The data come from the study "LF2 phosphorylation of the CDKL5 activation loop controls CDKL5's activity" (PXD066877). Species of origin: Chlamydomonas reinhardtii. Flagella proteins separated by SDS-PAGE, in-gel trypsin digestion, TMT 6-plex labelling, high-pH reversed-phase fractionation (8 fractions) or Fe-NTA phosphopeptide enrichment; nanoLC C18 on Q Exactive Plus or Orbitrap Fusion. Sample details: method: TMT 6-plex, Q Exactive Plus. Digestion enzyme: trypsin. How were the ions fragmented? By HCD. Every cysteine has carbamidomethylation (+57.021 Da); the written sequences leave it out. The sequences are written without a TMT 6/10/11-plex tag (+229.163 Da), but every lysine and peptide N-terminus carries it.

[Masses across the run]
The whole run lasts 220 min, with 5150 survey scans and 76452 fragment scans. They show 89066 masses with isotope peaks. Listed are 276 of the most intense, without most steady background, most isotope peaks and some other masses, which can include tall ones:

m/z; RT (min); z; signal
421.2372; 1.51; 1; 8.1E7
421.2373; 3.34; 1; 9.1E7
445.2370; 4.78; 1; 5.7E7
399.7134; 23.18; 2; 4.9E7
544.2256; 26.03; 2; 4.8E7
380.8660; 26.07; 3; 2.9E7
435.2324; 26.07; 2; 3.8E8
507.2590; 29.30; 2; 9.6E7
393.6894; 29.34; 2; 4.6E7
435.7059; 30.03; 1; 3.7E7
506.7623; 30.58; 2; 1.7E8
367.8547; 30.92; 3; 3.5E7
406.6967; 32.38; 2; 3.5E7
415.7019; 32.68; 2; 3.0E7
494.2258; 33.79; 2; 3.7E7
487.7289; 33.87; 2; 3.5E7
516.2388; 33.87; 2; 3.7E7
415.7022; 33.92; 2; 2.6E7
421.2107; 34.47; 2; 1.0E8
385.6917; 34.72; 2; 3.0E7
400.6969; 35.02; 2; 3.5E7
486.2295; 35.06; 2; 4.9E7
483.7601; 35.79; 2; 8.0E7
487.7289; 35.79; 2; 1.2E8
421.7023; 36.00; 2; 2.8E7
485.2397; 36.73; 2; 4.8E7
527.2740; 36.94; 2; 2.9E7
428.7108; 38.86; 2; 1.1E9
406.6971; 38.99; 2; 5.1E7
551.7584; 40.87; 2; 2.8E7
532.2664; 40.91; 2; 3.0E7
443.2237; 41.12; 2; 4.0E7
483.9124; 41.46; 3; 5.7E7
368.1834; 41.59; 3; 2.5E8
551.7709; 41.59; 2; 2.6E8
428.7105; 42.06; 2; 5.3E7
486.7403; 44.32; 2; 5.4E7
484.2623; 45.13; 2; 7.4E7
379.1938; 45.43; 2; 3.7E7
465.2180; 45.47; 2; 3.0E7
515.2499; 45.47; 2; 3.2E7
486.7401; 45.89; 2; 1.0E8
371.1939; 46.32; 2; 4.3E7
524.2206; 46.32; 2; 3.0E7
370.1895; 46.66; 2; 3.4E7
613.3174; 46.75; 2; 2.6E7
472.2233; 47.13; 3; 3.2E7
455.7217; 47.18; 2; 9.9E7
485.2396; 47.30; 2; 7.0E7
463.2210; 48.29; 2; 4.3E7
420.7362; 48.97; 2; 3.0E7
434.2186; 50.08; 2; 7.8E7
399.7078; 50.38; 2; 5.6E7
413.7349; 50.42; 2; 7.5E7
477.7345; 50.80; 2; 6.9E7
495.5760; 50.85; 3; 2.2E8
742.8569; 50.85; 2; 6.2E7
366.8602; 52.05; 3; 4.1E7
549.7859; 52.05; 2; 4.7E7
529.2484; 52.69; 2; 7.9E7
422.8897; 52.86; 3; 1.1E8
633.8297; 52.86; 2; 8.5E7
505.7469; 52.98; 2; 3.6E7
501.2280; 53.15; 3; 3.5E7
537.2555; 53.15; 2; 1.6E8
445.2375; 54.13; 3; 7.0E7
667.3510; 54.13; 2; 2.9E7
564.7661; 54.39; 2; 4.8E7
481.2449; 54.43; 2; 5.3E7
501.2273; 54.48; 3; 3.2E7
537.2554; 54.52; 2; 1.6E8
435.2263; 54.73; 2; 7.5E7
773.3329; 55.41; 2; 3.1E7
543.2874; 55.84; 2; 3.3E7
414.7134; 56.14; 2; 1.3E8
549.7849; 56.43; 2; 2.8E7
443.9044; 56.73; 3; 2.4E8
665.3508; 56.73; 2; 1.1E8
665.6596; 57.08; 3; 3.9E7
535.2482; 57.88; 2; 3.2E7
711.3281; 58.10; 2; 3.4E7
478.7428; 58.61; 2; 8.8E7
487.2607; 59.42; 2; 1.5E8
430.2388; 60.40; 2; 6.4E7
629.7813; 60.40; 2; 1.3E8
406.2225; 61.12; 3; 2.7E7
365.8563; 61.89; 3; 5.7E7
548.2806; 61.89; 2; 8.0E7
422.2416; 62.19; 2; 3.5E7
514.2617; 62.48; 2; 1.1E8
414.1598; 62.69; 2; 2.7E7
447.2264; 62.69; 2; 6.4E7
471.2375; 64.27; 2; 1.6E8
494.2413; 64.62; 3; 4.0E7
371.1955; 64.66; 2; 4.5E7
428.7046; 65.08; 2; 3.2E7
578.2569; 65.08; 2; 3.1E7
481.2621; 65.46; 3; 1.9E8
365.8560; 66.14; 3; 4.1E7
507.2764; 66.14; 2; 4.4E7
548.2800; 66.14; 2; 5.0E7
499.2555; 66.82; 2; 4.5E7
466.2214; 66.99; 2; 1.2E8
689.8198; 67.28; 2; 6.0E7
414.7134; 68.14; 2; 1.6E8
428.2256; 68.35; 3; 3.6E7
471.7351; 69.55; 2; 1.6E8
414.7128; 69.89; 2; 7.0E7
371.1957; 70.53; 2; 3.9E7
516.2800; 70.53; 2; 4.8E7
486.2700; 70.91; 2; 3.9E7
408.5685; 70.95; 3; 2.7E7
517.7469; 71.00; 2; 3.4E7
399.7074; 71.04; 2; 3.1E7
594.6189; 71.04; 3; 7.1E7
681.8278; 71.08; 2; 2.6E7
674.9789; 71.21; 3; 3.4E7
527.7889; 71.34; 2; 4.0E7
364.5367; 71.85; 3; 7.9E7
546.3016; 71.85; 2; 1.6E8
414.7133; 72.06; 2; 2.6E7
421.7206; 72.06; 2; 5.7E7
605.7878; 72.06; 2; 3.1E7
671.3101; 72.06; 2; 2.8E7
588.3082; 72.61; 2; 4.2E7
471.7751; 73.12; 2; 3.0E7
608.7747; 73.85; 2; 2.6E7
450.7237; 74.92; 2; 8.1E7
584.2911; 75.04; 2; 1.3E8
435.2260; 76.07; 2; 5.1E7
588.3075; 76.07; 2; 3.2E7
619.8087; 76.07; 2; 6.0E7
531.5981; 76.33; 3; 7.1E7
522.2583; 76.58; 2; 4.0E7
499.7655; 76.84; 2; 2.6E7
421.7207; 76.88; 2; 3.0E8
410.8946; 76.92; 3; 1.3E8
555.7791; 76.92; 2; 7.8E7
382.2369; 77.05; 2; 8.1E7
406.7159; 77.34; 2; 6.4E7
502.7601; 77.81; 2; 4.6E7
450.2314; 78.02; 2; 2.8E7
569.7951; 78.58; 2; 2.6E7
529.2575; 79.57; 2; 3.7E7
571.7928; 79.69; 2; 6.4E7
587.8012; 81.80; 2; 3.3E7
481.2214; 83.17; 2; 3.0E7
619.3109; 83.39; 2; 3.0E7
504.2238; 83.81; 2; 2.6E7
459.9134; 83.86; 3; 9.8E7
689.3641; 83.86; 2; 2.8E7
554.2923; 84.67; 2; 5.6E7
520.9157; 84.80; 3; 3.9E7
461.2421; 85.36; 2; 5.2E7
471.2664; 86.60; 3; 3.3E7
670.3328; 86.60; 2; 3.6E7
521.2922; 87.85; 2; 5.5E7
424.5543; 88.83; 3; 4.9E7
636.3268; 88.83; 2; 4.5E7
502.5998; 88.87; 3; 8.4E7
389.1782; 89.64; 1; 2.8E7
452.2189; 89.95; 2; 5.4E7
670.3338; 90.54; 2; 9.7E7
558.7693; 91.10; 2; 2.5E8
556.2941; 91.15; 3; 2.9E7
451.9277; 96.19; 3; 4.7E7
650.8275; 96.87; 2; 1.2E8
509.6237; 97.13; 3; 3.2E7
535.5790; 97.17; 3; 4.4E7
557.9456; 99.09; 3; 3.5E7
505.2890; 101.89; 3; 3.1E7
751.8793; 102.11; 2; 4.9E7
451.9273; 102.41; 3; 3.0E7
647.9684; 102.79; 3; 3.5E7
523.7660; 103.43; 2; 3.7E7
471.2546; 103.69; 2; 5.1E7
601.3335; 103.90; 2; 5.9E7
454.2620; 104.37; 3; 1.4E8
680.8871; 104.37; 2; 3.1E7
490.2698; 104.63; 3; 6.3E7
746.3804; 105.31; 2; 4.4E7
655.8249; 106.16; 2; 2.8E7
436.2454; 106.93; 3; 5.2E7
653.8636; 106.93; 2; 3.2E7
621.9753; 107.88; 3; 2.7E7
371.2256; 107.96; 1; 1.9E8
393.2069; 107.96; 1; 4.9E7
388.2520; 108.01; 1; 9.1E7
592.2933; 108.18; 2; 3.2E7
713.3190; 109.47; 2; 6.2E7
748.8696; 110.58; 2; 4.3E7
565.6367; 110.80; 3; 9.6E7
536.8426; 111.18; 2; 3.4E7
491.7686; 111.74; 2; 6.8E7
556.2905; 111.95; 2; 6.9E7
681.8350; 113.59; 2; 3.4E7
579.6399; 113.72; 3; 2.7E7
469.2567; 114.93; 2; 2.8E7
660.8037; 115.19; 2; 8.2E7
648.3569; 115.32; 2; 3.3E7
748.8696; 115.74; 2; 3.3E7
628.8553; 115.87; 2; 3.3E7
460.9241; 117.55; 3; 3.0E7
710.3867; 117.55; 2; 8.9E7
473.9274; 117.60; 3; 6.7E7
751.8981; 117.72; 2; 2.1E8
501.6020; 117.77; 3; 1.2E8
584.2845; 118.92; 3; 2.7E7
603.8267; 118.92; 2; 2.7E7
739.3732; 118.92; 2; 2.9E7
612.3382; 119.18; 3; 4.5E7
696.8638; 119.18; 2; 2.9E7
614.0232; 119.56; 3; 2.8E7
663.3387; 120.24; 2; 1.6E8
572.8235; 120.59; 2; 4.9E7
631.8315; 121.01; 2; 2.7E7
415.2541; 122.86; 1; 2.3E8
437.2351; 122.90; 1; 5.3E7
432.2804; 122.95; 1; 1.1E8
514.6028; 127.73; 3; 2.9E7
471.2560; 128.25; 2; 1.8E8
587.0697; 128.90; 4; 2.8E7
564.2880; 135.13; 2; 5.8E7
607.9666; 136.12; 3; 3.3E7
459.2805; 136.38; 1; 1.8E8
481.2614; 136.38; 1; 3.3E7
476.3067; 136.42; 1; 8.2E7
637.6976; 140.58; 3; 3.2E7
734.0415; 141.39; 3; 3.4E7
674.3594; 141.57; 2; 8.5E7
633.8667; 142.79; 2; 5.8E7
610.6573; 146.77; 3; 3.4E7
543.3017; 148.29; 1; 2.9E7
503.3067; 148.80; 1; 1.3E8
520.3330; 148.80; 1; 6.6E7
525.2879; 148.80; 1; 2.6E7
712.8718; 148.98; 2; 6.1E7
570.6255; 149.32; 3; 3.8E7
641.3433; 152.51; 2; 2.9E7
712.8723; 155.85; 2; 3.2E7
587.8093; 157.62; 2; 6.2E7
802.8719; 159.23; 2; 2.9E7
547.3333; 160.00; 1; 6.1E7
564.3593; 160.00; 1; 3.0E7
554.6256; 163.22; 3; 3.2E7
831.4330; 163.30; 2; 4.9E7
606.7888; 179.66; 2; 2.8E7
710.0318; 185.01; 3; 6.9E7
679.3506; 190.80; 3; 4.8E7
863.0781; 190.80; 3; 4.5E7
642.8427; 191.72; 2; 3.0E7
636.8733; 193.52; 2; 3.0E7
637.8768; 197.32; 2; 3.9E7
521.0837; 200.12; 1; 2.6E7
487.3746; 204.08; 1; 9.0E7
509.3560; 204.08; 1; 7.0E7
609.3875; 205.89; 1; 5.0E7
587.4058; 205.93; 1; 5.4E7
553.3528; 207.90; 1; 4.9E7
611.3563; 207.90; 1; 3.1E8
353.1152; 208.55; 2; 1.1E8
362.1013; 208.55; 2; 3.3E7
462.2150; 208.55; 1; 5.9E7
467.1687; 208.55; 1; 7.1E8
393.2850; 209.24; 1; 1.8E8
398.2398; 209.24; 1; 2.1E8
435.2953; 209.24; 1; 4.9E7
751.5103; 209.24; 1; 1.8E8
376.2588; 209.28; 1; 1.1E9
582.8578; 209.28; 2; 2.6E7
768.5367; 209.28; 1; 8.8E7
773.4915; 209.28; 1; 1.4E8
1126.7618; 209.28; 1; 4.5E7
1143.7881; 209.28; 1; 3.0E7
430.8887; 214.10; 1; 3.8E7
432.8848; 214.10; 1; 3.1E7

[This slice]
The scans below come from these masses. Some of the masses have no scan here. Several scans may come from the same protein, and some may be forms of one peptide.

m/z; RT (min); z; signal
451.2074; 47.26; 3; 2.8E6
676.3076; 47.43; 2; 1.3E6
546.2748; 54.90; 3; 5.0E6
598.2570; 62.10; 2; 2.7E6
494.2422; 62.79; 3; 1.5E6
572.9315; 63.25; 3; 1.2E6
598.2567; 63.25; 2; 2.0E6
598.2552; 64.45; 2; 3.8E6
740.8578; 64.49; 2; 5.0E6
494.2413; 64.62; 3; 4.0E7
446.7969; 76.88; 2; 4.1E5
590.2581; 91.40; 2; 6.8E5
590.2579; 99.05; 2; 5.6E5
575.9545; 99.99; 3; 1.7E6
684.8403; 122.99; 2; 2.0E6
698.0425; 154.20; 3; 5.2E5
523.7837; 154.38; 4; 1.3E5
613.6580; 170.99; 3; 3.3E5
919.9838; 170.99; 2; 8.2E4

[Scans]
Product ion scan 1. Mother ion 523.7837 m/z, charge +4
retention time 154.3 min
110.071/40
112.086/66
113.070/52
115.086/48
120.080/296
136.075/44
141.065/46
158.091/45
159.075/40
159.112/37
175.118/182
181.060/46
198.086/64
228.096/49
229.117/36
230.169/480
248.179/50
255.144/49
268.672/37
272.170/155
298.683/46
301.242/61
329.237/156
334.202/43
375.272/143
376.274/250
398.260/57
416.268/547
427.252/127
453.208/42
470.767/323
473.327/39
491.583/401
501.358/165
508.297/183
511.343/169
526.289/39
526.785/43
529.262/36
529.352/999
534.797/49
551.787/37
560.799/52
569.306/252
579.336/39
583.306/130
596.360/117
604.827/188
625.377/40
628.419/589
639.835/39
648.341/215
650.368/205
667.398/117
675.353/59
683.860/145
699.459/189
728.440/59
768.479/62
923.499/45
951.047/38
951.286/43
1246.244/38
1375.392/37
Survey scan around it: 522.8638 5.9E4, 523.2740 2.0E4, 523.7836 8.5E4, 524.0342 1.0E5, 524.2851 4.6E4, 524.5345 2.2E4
Labelled peaks:
175.118 y1 +R
272.170 y2 +P
596.360 y5 +APR
298.683 y5 2+
667.398 y6 +A
334.202 y6 2+
427.252 y8 2+ +SV
470.767 y9 2+ +S
534.797 y10 2+ +Q
329.237 b1 +V
416.268 b2 +S
529.352 b3 +L
628.419 b4 +V
699.459 b5 +A
158.091 y1-NH3
255.144 y2-NH3
508.297 y4-NH3
579.336 y5-NH3
650.368 y6-NH3
923.499 y9-NH3
569.306 y11-H3PO4 2+
604.827 y12-H3PO4 2+
648.341 y13-H3PO4 2+
683.860 y14-H3PO4 2+
398.260 b2-H2O
511.343 b3-H2O
768.479 b6-H2O
301.242 a1
501.358 a3
141.065 int AS-H2O
159.075 int AS
112.086 imm. R-NH3
230.169 cleaved tag
Suggested sequence: VSLVASAS[Phospho]QSSVAAPRPR
Estimated confidence: 0.98
Source protein: SAM domain-containing protein (CHLRE_01g004550v5, A0A2K3E531)

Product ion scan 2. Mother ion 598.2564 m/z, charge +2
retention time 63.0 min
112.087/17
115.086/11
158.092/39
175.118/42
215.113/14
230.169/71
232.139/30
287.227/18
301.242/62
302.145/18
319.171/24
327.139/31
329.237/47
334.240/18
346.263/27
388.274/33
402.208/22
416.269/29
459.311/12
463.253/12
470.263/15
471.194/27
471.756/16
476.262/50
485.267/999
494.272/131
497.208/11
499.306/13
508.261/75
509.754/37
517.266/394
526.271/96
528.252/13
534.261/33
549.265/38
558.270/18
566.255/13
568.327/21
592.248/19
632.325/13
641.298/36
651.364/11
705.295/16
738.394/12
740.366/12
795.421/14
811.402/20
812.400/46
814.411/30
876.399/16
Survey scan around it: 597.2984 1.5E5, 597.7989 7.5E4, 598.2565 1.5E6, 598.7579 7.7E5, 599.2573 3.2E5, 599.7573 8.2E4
Labelled peaks:
175.118 y1 +R
232.139 y2 +G
319.171 y3 +S
329.237 b1 +V
416.269 b2 +S
158.092 y1-NH3
215.113 y2-NH3
302.145 y3-NH3
402.208 y4-CH4SO
499.306 b3-CH4SO
632.325 b4-H3PO4
301.242 a1
388.274 a2
549.265 p-H3PO4 2+
566.255 p-CH4SO 2+
112.087 imm. R-NH3
230.169 cleaved tag
Suggested sequence: VSM[Oxidation]S[Phospho]M[Oxidation]SGR
Estimated confidence: 0.85
Source protein: SAM domain-containing protein (CHLRE_01g004550v5, A0A2K3E531)

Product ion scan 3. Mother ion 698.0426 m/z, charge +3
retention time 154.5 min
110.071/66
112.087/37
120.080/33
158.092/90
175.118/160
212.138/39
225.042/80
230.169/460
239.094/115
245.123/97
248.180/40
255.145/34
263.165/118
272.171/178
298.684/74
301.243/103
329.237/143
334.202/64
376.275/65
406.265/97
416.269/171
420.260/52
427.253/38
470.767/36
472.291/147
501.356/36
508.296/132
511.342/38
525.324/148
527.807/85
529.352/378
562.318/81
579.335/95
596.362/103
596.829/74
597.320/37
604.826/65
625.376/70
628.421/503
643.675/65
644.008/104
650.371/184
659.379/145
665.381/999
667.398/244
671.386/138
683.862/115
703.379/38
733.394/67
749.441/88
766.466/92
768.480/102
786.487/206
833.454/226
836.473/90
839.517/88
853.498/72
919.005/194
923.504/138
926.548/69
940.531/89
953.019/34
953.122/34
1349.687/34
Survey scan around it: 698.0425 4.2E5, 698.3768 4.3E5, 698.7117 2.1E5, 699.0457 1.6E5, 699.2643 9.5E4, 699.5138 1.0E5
The same neutral mass as scan 1, in a different charge state and at about the same time. Recurring here: that scan's y1, y2, y5, y5 2+, y6, y6 2+, y8 2+ and y9 2+.
Labelled peaks:
175.118 y1 +R
272.171 y2 +P
525.324 y4 +PR
263.165 y4 2+
596.362 y5 +A
298.684 y5 2+
667.398 y6 +A
334.202 y6 2+
766.466 y7 +V
853.498 y8 +S
427.253 y8 2+
940.531 y9 +S
470.767 y9 2+
329.237 b1 +V
416.269 b2 +S
529.352 b3 +L
628.421 b4 +V
786.487 b6 +AS
158.092 y1-NH3
255.145 y2-NH3
508.296 y4-NH3
579.335 y5-NH3
650.371 y6-NH3
749.441 y7-NH3
836.473 y8-NH3
923.504 y9-NH3
604.826 y12-H3PO4 2+
683.862 y14-H3PO4 2+
733.394 y15-H3PO4 2+
833.454 y17-H3PO4 2+
511.342 b3-H2O
768.480 b6-H2O
839.517 b7-H2O
926.548 b8-H3PO4
301.243 a1
501.356 a3
665.381 p-H3PO4 3+
112.087 imm. R-NH3
230.169 cleaved tag
Suggested sequence: VSLVASAS[Phospho]QSSVAAPRPR
Estimated confidence: 0.95
Source protein: SAM domain-containing protein (CHLRE_01g004550v5, A0A2K3E531)

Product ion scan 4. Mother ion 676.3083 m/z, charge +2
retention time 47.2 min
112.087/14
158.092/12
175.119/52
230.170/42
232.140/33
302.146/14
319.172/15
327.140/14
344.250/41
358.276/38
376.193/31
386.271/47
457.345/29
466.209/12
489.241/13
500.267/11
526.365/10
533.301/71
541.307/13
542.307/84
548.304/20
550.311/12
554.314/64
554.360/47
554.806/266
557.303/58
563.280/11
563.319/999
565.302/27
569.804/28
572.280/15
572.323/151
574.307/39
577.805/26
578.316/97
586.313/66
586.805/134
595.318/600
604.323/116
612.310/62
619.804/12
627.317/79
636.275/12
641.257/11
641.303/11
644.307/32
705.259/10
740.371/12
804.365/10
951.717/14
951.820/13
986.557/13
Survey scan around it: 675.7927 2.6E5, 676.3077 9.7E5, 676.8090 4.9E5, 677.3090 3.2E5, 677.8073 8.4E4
Compared with scan 2, the neutral mass is about 156.10 Da heavier. The peaks in common include scan 2's y1, y2 and y3.
Labelled peaks:
175.119 y1 +R
232.140 y2 +G
319.172 y3 +S
466.209 y4 +M[Oxidation]
386.271 b1 +R
158.092 y1-NH3
302.146 y3-NH3
489.241 y5-CH4SO
636.275 y6-CH4SO
554.360 b3-H3PO4
358.276 a1
457.345 a2
627.317 p-H3PO4 2+
644.307 p-CH4SO 2+
112.087 imm. R-NH3
230.170 cleaved tag
Suggested sequence: RVS[Phospho]M[Oxidation]SM[Oxidation]SGR
Estimated confidence: 0.75
Runners-up: RVSM[Oxidation]S[Phospho]M[Oxidation]SGR [0.15]
Localization is not certain.
Source protein: SAM domain-containing protein (CHLRE_01g004550v5, A0A2K3E531)

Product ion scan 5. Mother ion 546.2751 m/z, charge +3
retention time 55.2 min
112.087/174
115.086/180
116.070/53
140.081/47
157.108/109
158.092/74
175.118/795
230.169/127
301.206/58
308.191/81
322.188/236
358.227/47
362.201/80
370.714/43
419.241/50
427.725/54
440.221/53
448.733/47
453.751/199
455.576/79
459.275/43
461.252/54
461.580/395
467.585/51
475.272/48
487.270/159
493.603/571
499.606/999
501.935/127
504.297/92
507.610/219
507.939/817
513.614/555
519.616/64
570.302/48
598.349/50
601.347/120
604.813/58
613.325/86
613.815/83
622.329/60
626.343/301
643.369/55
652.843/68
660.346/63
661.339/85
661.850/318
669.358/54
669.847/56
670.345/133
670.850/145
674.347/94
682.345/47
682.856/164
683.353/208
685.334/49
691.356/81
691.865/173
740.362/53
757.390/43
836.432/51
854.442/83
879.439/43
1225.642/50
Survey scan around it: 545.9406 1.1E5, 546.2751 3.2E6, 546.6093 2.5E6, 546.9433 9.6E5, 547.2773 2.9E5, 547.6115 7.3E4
Labelled peaks:
175.118 y1 +R
475.272 y4 +GSR
301.206 b1 +A
358.227 b2 +G
487.270 b3 +E
643.369 b4 +R
322.188 b4 2+
370.714 b5 2+ +P
419.241 b6 2+ +P
157.108 y1-H2O
158.092 y1-NH3
448.733 y9-H3PO4 2+
626.343 b4-NH3
362.201 b5-NH3 2+
453.751 b7-H3PO4 2+
604.813 b11-H3PO4 2+
682.856 b12-H3PO4 2+
459.275 a3
513.614 p-H3PO4 3+
440.221 int GERP
112.087 imm. R-NH3
230.169 cleaved tag
683.353 b12-H3PO4 2+ M+1
Suggested sequence: AGERPPS[Phospho]ASGSRR
Estimated confidence: 0.60
Runners-up: AGERPPSAS[Phospho]GSRR [0.25]; AGERPPSASGS[Phospho]RR [0.15]
Localization is not certain.
Source protein: SAM domain-containing protein (CHLRE_01g004550v5, A0A2K3E531)

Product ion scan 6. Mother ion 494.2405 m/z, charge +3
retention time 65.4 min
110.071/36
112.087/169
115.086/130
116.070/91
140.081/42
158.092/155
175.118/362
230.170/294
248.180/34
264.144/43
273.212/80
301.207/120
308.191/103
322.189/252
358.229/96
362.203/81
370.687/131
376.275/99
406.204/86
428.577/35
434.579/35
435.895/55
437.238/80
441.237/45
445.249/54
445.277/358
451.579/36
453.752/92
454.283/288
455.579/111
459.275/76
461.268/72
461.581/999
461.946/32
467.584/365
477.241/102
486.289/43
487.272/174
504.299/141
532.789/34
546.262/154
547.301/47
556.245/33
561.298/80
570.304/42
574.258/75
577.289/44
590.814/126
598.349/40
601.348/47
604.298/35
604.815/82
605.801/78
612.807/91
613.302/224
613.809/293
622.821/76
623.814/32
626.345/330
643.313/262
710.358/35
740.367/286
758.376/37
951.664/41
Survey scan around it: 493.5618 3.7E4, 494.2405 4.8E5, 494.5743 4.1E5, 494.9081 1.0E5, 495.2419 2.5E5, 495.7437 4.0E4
Labelled peaks:
175.118 y1 +R
406.204 y4 +SGS
477.241 y5 +A
301.207 b1 +A
358.229 b2 +G
487.272 b3 +E
322.189 b4 2+ +R
158.092 y1-NH3
546.262 y6-H3PO4
643.313 y7-H3PO4
740.367 y8-H3PO4
370.687 y8-H3PO4 2+
626.345 b4-NH3
362.203 b5-NH3 2+
453.752 b7-H3PO4 2+
532.789 b9-H3PO4 2+
561.298 b10-H3PO4 2+
604.815 b11-H3PO4 2+
273.212 a1
459.275 a3
461.581 p-H3PO4 3+
112.087 imm. R-NH3
230.170 cleaved tag
Suggested sequence: AGERPPS[Phospho]ASGSR
Estimated confidence: 0.99
Source protein: SAM domain-containing protein (CHLRE_01g004550v5, A0A2K3E531)

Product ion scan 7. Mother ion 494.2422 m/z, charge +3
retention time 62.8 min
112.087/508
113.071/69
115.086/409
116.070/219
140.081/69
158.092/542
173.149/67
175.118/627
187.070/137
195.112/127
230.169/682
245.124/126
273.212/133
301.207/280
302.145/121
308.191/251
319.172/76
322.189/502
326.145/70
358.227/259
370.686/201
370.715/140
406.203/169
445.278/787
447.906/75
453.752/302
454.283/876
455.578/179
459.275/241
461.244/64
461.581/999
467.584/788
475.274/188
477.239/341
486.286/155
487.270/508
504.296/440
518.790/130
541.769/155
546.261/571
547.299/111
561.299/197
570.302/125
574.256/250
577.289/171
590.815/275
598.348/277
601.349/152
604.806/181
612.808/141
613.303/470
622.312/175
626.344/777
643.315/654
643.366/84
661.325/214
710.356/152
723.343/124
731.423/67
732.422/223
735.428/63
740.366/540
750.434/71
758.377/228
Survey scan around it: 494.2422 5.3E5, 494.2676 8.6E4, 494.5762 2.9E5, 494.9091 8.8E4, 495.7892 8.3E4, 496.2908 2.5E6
The same precursor as scan 6, but 3 min earlier. Recurring here: scan 6's b1, b2, b3, b4 2+, y1, y4 and y5.
Labelled peaks:
175.118 y1 +R
319.172 y3 +GS
406.203 y4 +S
477.239 y5 +A
301.207 b1 +A
358.227 b2 +G
487.270 b3 +E
643.366 b4 +R
322.189 b4 2+
370.715 b5 2+ +P
158.092 y1-NH3
245.124 y2-NH3
302.145 y3-NH3
546.261 y6-H3PO4
643.315 y7-H3PO4
740.366 y8-H3PO4
370.686 y8-H3PO4 2+
541.769 y11-H3PO4 2+
626.344 b4-NH3
453.752 b7-H3PO4 2+
561.299 b10-H3PO4 2+
273.212 a1
459.275 a3
461.581 p-H3PO4 3+
187.070 int GE
195.112 int PP
112.087 imm. R-NH3
230.169 cleaved tag
Suggested sequence: AGERPPS[Phospho]ASGSR
Estimated confidence: 0.99
Source protein: SAM domain-containing protein (CHLRE_01g004550v5, A0A2K3E531)

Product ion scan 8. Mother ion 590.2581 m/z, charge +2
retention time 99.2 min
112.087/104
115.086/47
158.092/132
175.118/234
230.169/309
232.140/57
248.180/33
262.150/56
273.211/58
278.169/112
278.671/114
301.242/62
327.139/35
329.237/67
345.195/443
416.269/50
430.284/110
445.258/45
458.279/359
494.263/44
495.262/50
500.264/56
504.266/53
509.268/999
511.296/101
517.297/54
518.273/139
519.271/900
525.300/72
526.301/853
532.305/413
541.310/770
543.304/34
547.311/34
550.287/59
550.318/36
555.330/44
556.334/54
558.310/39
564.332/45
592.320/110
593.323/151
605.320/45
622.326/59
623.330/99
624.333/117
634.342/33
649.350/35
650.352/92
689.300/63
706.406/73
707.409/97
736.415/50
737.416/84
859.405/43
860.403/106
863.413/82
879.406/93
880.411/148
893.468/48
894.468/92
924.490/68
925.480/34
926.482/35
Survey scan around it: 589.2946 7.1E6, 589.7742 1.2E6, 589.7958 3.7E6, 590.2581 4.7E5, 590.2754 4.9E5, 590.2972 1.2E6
Against scan 2, this peptide measures about 16.00 Da lighter. Shared peaks include scan 2's b1, b2, y1 and y2.
Labelled peaks:
175.118 y1 +R
232.140 y2 +G
329.237 b1 +V
416.269 b2 +S
547.311 b3 +M
634.342 b4 +S
158.092 y1-NH3
301.242 a1
112.087 imm. R-NH3
230.169 cleaved tag
Suggested sequence: VSMSM[Oxidation]S[Phospho]GR
Estimated confidence: 0.75
Runners-up: VSMS[Phospho]M[Oxidation]SGR [0.10]
Localization is not certain.
Source protein: SAM domain-containing protein (CHLRE_01g004550v5, A0A2K3E531)

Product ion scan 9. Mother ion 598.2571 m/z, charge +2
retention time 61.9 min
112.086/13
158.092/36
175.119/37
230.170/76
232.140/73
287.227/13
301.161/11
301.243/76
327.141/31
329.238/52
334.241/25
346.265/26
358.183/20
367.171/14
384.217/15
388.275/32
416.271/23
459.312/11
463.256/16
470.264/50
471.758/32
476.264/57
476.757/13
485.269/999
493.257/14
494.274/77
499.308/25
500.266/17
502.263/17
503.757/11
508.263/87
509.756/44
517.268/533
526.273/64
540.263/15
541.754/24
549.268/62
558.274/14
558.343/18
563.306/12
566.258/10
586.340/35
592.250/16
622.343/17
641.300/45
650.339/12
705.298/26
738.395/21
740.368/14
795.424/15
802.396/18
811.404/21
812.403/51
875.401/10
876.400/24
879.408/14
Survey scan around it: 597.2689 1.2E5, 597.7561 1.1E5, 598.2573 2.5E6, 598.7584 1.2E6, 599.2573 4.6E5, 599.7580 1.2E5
The same precursor as scan 2. A modification may sit on another residue here, which would move the fragments between the two sites. Recurring here: scan 2's b1, b2, y1 and y2.
Labelled peaks:
175.119 y1 +R
232.140 y2 +G
329.238 b1 +V
416.271 b2 +S
563.306 b3 +M[Oxidation]
650.339 b4 +S
158.092 y1-NH3
301.161 y3-H3PO4
499.308 b3-CH4SO
586.340 b4-CH4SO
301.243 a1
388.275 a2
622.343 a4
549.268 p-H3PO4 2+
566.258 p-CH4SO 2+
112.086 imm. R-NH3
230.170 cleaved tag
Suggested sequence: VSM[Oxidation]SM[Oxidation]S[Phospho]GR
Estimated confidence: 0.90
Source protein: SAM domain-containing protein (CHLRE_01g004550v5, A0A2K3E531)

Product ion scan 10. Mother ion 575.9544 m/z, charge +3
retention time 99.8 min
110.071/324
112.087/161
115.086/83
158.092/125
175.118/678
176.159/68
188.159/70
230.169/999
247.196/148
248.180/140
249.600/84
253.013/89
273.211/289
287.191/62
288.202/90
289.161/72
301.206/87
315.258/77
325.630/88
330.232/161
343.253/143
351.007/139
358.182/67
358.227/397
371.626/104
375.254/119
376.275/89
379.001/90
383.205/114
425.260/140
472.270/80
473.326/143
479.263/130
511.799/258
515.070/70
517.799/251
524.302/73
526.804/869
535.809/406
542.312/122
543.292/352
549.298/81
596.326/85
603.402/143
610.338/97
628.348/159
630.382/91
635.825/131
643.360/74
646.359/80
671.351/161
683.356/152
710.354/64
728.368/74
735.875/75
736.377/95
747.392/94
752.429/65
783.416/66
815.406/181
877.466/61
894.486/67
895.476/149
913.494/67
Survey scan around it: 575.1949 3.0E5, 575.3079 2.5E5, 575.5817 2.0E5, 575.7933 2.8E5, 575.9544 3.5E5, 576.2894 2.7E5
Labelled peaks:
175.118 y1 +R
289.161 y2 +N
287.191 b1 +G
358.227 b2 +A
542.312 b4 +PS
671.351 b5 +E
815.406 b7 +SG
158.092 y1-NH3
358.182 y3-H3PO4
479.263 y9-H3PO4 2+
635.825 y12-H3PO4 2+
524.302 b4-H2O
330.232 a2
643.360 a5
543.292 p-H3PO4 3+
112.087 imm. R-NH3
230.169 cleaved tag
Suggested sequence: GAPSESGLSVRS[Phospho]NR
Estimated confidence: 0.75
Runners-up: GAPSESGLS[Phospho]VRSNR [0.20]
Localization is not certain.
Source protein: SAM domain-containing protein (CHLRE_01g004550v5, A0A2K3E531)

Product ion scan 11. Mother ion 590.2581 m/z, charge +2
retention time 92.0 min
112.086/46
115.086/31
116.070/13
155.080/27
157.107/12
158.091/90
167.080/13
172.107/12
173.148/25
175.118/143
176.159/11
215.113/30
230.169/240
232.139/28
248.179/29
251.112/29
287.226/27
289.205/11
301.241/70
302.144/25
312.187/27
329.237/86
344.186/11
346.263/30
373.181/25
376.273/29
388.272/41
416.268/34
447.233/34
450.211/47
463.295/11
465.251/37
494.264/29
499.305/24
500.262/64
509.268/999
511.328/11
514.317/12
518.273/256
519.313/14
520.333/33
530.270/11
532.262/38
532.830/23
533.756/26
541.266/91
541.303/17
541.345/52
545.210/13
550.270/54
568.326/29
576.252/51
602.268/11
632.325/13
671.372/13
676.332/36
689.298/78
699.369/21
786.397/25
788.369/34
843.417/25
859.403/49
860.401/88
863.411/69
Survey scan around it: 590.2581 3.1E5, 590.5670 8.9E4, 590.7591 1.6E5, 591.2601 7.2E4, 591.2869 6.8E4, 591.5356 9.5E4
Relative to scan 2, the neutral mass is about 16.00 Da lighter. Recurring here: that scan's b1, b2, y1 and y2.
Labelled peaks:
175.118 y1 +R
232.139 y2 +G
450.211 y4 +MS
329.237 b1 +V
416.268 b2 +S
157.107 y1-H2O
158.091 y1-NH3
215.113 y2-NH3
302.144 y3-NH3
499.305 b3-CH4SO
632.325 b4-H3PO4
301.241 a1
388.272 a2
541.266 p-H3PO4 2+
112.086 imm. R-NH3
230.169 cleaved tag
Suggested sequence: VSM[Oxidation]S[Phospho]MSGR
Estimated confidence: 0.95
Source protein: SAM domain-containing protein (CHLRE_01g004550v5, A0A2K3E531)

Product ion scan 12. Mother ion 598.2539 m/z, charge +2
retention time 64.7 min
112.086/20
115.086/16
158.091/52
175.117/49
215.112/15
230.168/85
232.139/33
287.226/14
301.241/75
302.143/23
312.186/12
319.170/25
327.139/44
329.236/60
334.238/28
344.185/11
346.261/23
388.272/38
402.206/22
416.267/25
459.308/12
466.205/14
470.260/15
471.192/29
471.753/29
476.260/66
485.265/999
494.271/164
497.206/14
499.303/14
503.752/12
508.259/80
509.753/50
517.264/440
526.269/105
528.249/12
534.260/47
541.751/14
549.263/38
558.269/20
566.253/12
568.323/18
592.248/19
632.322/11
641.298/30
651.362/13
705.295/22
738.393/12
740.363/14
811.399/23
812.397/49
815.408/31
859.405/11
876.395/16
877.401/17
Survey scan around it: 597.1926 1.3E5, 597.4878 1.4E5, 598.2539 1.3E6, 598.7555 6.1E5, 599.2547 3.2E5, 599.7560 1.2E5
Same precursor as scan 2, but 2 min later. Recurring here: that scan's b1, b2, y1, y2 and y3.
Labelled peaks:
175.117 y1 +R
232.139 y2 +G
319.170 y3 +S
466.205 y4 +M[Oxidation]
329.236 b1 +V
416.267 b2 +S
158.091 y1-NH3
215.112 y2-NH3
302.143 y3-NH3
402.206 y4-CH4SO
499.303 b3-CH4SO
632.322 b4-H3PO4
301.241 a1
388.272 a2
549.263 p-H3PO4 2+
566.253 p-CH4SO 2+
112.086 imm. R-NH3
230.168 cleaved tag
Suggested sequence: VSM[Oxidation]S[Phospho]M[Oxidation]SGR
Estimated confidence: 0.85
Source protein: SAM domain-containing protein (CHLRE_01g004550v5, A0A2K3E531)

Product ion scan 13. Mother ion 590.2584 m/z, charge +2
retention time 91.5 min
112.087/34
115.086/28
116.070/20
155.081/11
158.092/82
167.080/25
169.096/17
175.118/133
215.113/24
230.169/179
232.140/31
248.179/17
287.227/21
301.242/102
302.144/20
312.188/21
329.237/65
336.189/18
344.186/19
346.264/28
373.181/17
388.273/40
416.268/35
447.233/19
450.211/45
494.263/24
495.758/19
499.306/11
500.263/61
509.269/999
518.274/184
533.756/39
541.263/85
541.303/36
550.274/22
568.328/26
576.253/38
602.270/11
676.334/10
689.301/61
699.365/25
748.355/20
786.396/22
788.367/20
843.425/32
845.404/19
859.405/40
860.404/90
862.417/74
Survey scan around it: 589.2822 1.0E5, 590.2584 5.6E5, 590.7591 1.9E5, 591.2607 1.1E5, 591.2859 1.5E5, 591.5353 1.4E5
The same precursor as scan 11. The peaks in common include that scan's b1, b2, y1, y2 and y4.
Labelled peaks:
175.118 y1 +R
232.140 y2 +G
450.211 y4 +MS
329.237 b1 +V
416.268 b2 +S
158.092 y1-NH3
215.113 y2-NH3
302.144 y3-NH3
499.306 b3-CH4SO
301.242 a1
388.273 a2
541.263 p-H3PO4 2+
112.087 imm. R-NH3
230.169 cleaved tag
Suggested sequence: VSM[Oxidation]S[Phospho]MSGR
Estimated confidence: 0.90
Source protein: SAM domain-containing protein (CHLRE_01g004550v5, A0A2K3E531)

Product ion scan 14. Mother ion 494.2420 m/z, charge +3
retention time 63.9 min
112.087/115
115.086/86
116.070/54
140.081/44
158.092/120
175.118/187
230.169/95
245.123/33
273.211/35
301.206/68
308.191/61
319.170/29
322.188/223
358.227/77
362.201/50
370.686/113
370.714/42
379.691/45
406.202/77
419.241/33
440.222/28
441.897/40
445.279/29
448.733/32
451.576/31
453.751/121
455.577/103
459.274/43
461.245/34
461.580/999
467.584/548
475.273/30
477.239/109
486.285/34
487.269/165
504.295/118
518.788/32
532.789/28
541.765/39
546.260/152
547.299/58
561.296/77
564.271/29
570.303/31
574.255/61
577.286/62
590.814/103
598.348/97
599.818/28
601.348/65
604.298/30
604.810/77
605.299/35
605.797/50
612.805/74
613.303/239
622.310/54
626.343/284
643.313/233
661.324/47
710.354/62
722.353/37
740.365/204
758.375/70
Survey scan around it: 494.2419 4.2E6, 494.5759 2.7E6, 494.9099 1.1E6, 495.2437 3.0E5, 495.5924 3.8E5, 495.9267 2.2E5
The same precursor as scan 7. Recurring here: scan 7's b2, b3, b4 2+, b5 2+, y1, y3, y4 and y5.
Labelled peaks:
175.118 y1 +R
319.170 y3 +GS
406.202 y4 +S
477.239 y5 +A
301.206 b1 +A
358.227 b2 +G
487.269 b3 +E
322.188 b4 2+ +R
370.714 b5 2+ +P
419.241 b6 2+ +P
158.092 y1-NH3
245.123 y2-NH3
546.260 y6-H3PO4
643.313 y7-H3PO4
740.365 y8-H3PO4
370.686 y8-H3PO4 2+
448.733 y9-H3PO4 2+
541.765 y11-H3PO4 2+
626.343 b4-NH3
362.201 b5-NH3 2+
453.751 b7-H3PO4 2+
532.789 b9-H3PO4 2+
561.296 b10-H3PO4 2+
604.810 b11-H3PO4 2+
273.211 a1
459.274 a3
461.580 p-H3PO4 3+
440.222 int GERP
112.087 imm. R-NH3
230.169 cleaved tag
Suggested sequence: AGERPPS[Phospho]ASGSR
Estimated confidence: 0.99
Source protein: SAM domain-containing protein (CHLRE_01g004550v5, A0A2K3E531)

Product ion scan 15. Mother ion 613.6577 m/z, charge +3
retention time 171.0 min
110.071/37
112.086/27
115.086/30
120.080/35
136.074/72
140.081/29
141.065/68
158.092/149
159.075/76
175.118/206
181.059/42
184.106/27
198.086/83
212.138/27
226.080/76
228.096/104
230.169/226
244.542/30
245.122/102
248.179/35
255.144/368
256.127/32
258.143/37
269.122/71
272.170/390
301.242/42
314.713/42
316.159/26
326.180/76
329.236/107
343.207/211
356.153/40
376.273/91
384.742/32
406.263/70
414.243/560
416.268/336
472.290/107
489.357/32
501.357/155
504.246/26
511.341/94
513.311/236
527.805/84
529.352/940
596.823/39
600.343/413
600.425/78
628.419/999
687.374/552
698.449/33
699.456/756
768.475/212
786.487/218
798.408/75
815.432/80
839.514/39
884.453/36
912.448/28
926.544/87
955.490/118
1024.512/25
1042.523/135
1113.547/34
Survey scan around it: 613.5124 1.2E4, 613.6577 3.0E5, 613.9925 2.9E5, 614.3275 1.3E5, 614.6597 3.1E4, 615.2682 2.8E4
Compared with scan 1, this peptide measures about 253.15 Da lighter. Shared peaks include scan 1's b1, b2, b3, b4, b5, y1 and y2. Moved by the same mass: scan 1's y5 to 343.207 (y3 here), y6 to 414.243 (y4 here).
Labelled peaks:
175.118 y1 +R
272.170 y2 +P
343.207 y3 +A
414.243 y4 +A
513.311 y5 +V
600.343 y6 +S
687.374 y7 +S
815.432 y8 +Q
504.246 y15 3+
329.236 b1 +V
416.268 b2 +S
529.352 b3 +L
628.419 b4 +V
699.456 b5 +A
786.487 b6 +S
1024.512 b8 +AS[Phospho]
158.092 y1-NH3
255.144 y2-NH3
326.180 y3-NH3
798.408 y8-NH3
884.453 y9-H3PO4
955.490 y10-H3PO4
1042.523 y11-H3PO4
511.341 b3-H2O
768.475 b6-H2O
839.514 b7-H2O
926.544 b8-H3PO4
301.242 a1
501.357 a3
600.425 a4
141.065 int AS-H2O
159.075 int AS
258.143 int VAS
112.086 imm. R-NH3
230.169 cleaved tag
Suggested sequence: VSLVASAS[Phospho]QSSVAAPR
Estimated confidence: 0.98
Source protein: SAM domain-containing protein (CHLRE_01g004550v5, A0A2K3E531)

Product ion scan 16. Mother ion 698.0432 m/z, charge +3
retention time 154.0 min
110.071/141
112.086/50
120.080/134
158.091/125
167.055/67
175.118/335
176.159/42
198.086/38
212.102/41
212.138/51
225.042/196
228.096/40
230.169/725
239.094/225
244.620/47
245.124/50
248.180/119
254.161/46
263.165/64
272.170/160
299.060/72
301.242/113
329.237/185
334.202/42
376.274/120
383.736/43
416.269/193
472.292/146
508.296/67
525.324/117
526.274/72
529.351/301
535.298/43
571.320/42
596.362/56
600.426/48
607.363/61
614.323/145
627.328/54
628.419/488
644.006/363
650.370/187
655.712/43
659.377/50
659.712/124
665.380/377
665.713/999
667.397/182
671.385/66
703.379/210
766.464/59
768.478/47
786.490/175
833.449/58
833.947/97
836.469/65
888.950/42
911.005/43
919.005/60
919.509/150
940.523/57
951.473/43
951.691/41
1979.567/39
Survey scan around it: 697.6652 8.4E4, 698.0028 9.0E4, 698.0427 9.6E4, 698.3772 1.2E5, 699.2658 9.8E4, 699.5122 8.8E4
The same precursor as scan 3. Shared peaks include that scan's y2, y4, y4 2+, y5, y6, y6 2+, y7 and y9.
Labelled peaks:
175.118 y1 +R
272.170 y2 +P
525.324 y4 +PR
263.165 y4 2+
596.362 y5 +A
667.397 y6 +A
334.202 y6 2+
766.464 y7 +V
383.736 y7 2+
940.523 y9 +SS
329.237 b1 +V
416.269 b2 +S
529.351 b3 +L
628.419 b4 +V
786.490 b6 +AS
158.091 y1-NH3
254.161 y2-H2O
508.296 y4-NH3
650.370 y6-NH3
836.469 y8-NH3
833.449 y17-H3PO4 2+
768.478 b6-H2O
301.242 a1
600.426 a4
665.380 p-H3PO4 3+
112.086 imm. R-NH3
230.169 cleaved tag
833.947 y17-H3PO4 2+ M+1
Suggested sequence: VSLVASAS[Phospho]QSSVAAPRPR
Estimated confidence: 0.75
Runners-up: VSLVASASQS[Phospho]SVAAPRPR [0.15]; VSLVAS[Phospho]ASQSSVAAPRPR [0.05]
Localization is not certain.
Source protein: SAM domain-containing protein (CHLRE_01g004550v5, A0A2K3E531)

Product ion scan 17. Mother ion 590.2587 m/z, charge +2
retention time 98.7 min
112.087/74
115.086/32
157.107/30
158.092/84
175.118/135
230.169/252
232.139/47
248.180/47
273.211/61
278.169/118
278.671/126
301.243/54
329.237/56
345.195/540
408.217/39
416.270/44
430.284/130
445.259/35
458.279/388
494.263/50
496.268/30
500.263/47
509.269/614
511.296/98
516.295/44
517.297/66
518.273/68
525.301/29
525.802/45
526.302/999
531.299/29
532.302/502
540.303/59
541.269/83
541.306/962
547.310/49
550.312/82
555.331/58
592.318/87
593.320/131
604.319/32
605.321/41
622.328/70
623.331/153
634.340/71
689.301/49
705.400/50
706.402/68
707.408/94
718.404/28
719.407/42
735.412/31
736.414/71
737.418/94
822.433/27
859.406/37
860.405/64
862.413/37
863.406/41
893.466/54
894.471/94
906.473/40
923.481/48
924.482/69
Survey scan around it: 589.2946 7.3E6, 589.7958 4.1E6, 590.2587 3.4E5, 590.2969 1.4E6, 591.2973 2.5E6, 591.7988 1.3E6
Same precursor as scan 13, but 7 min later. A modification may sit on another residue here, which would move the fragments between the two sites. Shared peaks include that scan's b1, b2, y1 and y2.
Labelled peaks:
175.118 y1 +R
232.139 y2 +G
329.237 b1 +V
416.270 b2 +S
547.310 b3 +M
634.340 b4 +S
157.107 y1-H2O
158.092 y1-NH3
301.243 a1
541.269 p-H3PO4 2+
112.087 imm. R-NH3
230.169 cleaved tag
Suggested sequence: VSMSM[Oxidation]S[Phospho]GR
Estimated confidence: 0.85
Runners-up: VSMS[Phospho]M[Oxidation]SGR [0.05]
Localization is not certain.
Source protein: SAM domain-containing protein (CHLRE_01g004550v5, A0A2K3E531)

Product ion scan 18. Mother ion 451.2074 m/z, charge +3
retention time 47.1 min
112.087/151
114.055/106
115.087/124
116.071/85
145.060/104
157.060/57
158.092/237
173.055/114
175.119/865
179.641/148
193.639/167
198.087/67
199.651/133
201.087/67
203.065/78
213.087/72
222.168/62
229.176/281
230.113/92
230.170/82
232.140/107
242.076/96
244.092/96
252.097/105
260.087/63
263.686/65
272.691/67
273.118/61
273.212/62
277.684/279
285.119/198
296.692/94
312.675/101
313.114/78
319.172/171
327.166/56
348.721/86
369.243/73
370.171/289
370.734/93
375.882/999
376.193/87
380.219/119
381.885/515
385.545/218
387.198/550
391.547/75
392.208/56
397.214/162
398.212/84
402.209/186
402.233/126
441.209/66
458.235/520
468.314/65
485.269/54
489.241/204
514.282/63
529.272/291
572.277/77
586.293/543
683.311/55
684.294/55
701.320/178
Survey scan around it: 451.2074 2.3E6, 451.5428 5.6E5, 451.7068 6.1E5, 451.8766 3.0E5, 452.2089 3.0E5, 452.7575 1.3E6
Relative to scan 2, this peptide measures about 156.10 Da heavier. The peaks in common include scan 2's y1, y2 and y3.
Labelled peaks:
175.119 y1 +R
232.140 y2 +G
319.172 y3 +S
193.639 b1 2+ +R
158.092 y1-NH3
402.209 y4-CH4SO
489.241 y5-CH4SO
468.314 b2-NH3
277.684 b3-H3PO4 2+
112.087 imm. R-NH3
230.170 cleaved tag
Suggested sequence: RVS[Phospho]M[Oxidation]SM[Oxidation]SGR
Estimated confidence: 0.90
Runners-up: RVSM[Oxidation]S[Phospho]M[Oxidation]SGR [0.05]
Localization is not certain.
Source protein: SAM domain-containing protein (CHLRE_01g004550v5, A0A2K3E531)

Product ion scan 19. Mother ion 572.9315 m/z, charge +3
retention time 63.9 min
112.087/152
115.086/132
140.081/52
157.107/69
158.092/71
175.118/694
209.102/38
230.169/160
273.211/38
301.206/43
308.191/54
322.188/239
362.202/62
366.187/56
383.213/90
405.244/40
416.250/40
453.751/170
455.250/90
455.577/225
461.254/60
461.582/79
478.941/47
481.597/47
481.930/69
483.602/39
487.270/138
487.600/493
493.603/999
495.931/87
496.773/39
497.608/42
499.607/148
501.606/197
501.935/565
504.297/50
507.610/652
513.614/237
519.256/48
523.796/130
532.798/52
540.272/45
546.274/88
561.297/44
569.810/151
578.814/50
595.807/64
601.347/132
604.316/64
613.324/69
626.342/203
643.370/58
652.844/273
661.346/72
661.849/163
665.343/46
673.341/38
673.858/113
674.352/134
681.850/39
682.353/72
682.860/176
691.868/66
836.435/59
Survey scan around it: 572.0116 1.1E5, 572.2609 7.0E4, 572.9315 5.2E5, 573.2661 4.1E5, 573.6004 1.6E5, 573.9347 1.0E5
Against scan 7, this peptide measures about 236.07 Da heavier. Recurring here: scan 7's b1, b3, b4, b4 2+ and y1.
Labelled peaks:
175.118 y1 +R
301.206 b1 +A
487.270 b3 +GE
643.370 b4 +R
322.188 b4 2+
157.107 y1-H2O
158.092 y1-NH3
626.342 b4-NH3
362.202 b5-NH3 2+
453.751 b7-H3PO4 2+
561.297 b10-H3PO4 2+
273.211 a1
540.272 p-H3PO4 3+
112.087 imm. R-NH3
230.169 cleaved tag
Suggested sequence: AGERPPS[Phospho]ASGS[Phospho]RR
Estimated confidence: 0.55
Runners-up: AGERPPS[Phospho]AS[Phospho]GSRR [0.30]; AGERPPSAS[Phospho]GS[Phospho]RR [0.15]
Localization is not certain.
Source protein: SAM domain-containing protein (CHLRE_01g004550v5, A0A2K3E531)

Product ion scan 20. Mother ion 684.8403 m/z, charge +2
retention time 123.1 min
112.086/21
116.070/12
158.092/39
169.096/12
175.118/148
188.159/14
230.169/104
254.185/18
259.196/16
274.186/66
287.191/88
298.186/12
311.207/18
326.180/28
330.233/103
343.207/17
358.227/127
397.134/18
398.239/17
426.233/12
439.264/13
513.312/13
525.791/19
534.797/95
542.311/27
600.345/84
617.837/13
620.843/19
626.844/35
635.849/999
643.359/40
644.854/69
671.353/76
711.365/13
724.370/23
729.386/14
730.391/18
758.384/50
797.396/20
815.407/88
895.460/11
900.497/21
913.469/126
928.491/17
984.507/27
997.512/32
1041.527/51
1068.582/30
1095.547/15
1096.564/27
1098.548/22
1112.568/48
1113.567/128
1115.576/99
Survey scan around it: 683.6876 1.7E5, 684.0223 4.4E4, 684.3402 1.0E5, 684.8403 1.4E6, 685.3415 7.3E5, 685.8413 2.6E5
Labelled peaks:
175.118 y1 +R
274.186 y2 +V
287.191 b1 +G
358.227 b2 +A
542.311 b4 +PS
671.353 b5 +E
758.384 b6 +S
815.407 b7 +G
928.491 b8 +L
158.092 y1-NH3
343.207 y3-H3PO4
513.312 y5-H3PO4
600.345 y6-H3PO4
729.386 y7-H3PO4
913.469 y9-H3PO4
984.507 y10-H3PO4
797.396 b7-H2O
997.512 b9-H3PO4
259.196 a1
330.233 a2
643.359 a5
730.391 a6
900.497 a8
635.849 p-H3PO4 2+
169.096 int AP
112.086 imm. R-NH3
230.169 cleaved tag
Suggested sequence: GAPSESGLS[Phospho]VR
Estimated confidence: 0.99
Source protein: SAM domain-containing protein (CHLRE_01g004550v5, A0A2K3E531)

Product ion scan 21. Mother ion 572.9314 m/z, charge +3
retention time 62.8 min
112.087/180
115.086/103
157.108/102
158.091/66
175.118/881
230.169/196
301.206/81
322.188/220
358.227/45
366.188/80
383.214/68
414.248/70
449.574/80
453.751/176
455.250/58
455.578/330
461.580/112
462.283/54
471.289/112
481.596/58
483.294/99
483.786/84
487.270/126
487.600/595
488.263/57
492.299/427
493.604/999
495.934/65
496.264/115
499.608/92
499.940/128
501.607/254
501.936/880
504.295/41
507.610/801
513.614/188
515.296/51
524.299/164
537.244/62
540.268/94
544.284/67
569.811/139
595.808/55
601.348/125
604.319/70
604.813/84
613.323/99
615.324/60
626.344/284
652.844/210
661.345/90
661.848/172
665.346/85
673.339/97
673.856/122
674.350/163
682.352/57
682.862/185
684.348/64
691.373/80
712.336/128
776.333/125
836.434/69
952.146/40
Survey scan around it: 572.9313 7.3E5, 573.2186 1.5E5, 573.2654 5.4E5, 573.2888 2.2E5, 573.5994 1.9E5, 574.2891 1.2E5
Against scan 7, this peptide measures about 236.07 Da heavier. The peaks in common include that scan's b1, b2, b3, b4 2+ and y1.
Labelled peaks:
175.118 y1 +R
301.206 b1 +A
358.227 b2 +G
487.270 b3 +E
322.188 b4 2+ +R
157.108 y1-H2O
158.091 y1-NH3
615.324 y6-H3PO4
626.344 b4-NH3
453.751 b7-H3PO4 2+
540.268 p-H3PO4 3+
112.087 imm. R-NH3
230.169 cleaved tag
Suggested sequence: AGERPPS[Phospho]ASGS[Phospho]RR
Estimated confidence: 0.65
Runners-up: AGERPPS[Phospho]AS[Phospho]GSRR [0.30]
Localization is not certain.
Source protein: SAM domain-containing protein (CHLRE_01g004550v5, A0A2K3E531)

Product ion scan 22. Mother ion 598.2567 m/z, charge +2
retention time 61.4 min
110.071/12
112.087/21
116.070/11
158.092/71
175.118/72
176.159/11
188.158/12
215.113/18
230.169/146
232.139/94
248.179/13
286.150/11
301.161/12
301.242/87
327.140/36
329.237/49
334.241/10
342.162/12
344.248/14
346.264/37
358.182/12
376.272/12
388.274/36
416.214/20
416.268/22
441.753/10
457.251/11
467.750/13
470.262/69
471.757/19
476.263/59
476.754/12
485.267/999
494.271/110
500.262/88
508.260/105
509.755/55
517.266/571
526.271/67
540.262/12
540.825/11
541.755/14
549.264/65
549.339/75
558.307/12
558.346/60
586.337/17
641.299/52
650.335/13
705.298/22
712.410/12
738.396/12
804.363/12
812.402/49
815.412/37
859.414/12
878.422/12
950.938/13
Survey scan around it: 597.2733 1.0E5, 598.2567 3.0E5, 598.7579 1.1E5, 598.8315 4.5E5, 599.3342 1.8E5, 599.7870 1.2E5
Same precursor as scan 2, but 2 min earlier. A modification may sit on another residue here, which would move the fragments between the two sites. The peaks in common include that scan's b1, b2, y1 and y2.
Labelled peaks:
175.118 y1 +R
232.139 y2 +G
329.237 b1 +V
416.268 b2 +S
650.335 b4 +M[Oxidation]S
158.092 y1-NH3
215.113 y2-NH3
301.161 y3-H3PO4
586.337 b4-CH4SO
301.242 a1
388.274 a2
549.264 p-H3PO4 2+
112.087 imm. R-NH3
230.169 cleaved tag
Suggested sequence: VSM[Oxidation]SM[Oxidation]S[Phospho]GR
Estimated confidence: 0.95
Source protein: SAM domain-containing protein (CHLRE_01g004550v5, A0A2K3E531)

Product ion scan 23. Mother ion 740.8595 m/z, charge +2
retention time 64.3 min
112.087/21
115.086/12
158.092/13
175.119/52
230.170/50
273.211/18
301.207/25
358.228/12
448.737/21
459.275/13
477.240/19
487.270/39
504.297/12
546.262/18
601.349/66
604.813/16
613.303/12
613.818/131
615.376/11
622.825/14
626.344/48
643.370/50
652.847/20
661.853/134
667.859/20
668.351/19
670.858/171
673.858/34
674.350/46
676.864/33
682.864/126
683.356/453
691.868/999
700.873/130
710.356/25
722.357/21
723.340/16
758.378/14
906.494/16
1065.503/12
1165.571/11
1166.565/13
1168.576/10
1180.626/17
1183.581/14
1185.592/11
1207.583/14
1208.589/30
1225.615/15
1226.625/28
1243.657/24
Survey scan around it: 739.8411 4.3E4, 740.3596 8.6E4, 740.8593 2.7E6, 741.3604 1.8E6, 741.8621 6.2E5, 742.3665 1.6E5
Same neutral mass as scan 14, in a different charge state and at about the same time. Shared peaks include that scan's b1, b2, b3, y1 and y5.
Labelled peaks:
175.119 y1 +R
477.240 y5
301.207 b1 +A
358.228 b2 +G
487.270 b3 +E
643.370 b4 +R
158.092 y1-NH3
546.262 y6-H3PO4
448.737 y9-H3PO4 2+
626.344 b4-NH3
906.494 b7-H3PO4
604.813 b11-H3PO4 2+
273.211 a1
459.275 a3
615.376 a4
691.868 p-H3PO4 2+
112.087 imm. R-NH3
230.170 cleaved tag
Suggested sequence: AGERPPS[Phospho]ASGSR
Estimated confidence: 0.90
Source protein: SAM domain-containing protein (CHLRE_01g004550v5, A0A2K3E531)

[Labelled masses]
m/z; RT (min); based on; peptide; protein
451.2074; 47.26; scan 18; RVS[Phospho]M[Oxidation]SM[Oxidation]SGR (site uncertain); SAM domain-containing protein (A0A2K3E531)
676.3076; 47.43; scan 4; RVS[Phospho]M[Oxidation]SM[Oxidation]SGR (site uncertain); SAM domain-containing protein (A0A2K3E531)
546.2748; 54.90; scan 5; AGERPPS[Phospho]ASGSRR (site uncertain); SAM domain-containing protein (A0A2K3E531)
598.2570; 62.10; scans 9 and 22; VSM[Oxidation]SM[Oxidation]S[Phospho]GR; SAM domain-containing protein (A0A2K3E531)
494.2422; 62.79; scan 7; AGERPPS[Phospho]ASGSR; SAM domain-containing protein (A0A2K3E531)
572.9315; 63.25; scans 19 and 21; AGERPPS[Phospho]ASGS[Phospho]RR (site uncertain); SAM domain-containing protein (A0A2K3E531)
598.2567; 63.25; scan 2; VSM[Oxidation]S[Phospho]M[Oxidation]SGR; SAM domain-containing protein (A0A2K3E531)
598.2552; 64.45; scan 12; VSM[Oxidation]S[Phospho]M[Oxidation]SGR; SAM domain-containing protein (A0A2K3E531)
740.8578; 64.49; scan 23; AGERPPS[Phospho]ASGSR; SAM domain-containing protein (A0A2K3E531)
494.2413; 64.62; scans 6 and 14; AGERPPS[Phospho]ASGSR; SAM domain-containing protein (A0A2K3E531)
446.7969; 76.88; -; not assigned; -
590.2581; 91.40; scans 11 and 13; VSM[Oxidation]S[Phospho]MSGR; SAM domain-containing protein (A0A2K3E531)
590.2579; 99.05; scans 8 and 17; VSMSM[Oxidation]S[Phospho]GR (site uncertain); SAM domain-containing protein (A0A2K3E531)
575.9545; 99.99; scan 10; GAPSESGLSVRS[Phospho]NR (site uncertain); SAM domain-containing protein (A0A2K3E531)
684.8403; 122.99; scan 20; GAPSESGLS[Phospho]VR; SAM domain-containing protein (A0A2K3E531)
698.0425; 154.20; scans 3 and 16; VSLVASAS[Phospho]QSSVAAPRPR; SAM domain-containing protein (A0A2K3E531)
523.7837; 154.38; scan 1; VSLVASAS[Phospho]QSSVAAPRPR; SAM domain-containing protein (A0A2K3E531)
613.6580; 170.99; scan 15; VSLVASAS[Phospho]QSSVAAPR; SAM domain-containing protein (A0A2K3E531)
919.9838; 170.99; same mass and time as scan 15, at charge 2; VSLVASAS[Phospho]QSSVAAPR; SAM domain-containing protein (A0A2K3E531)

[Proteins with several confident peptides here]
- Scans 1, 2, 3, 4, 5, 6, 7, 8, 9, 10, 11, 12, 13, 14, 15, 16, 17, 18, 19, 20, 21, 22 and 23: 8 peptides of SAM domain-containing protein (CHLRE_01g004550v5, A0A2K3E531). These scans cover residues 320-333, 407-433 and 436-448 of its 1306 residues.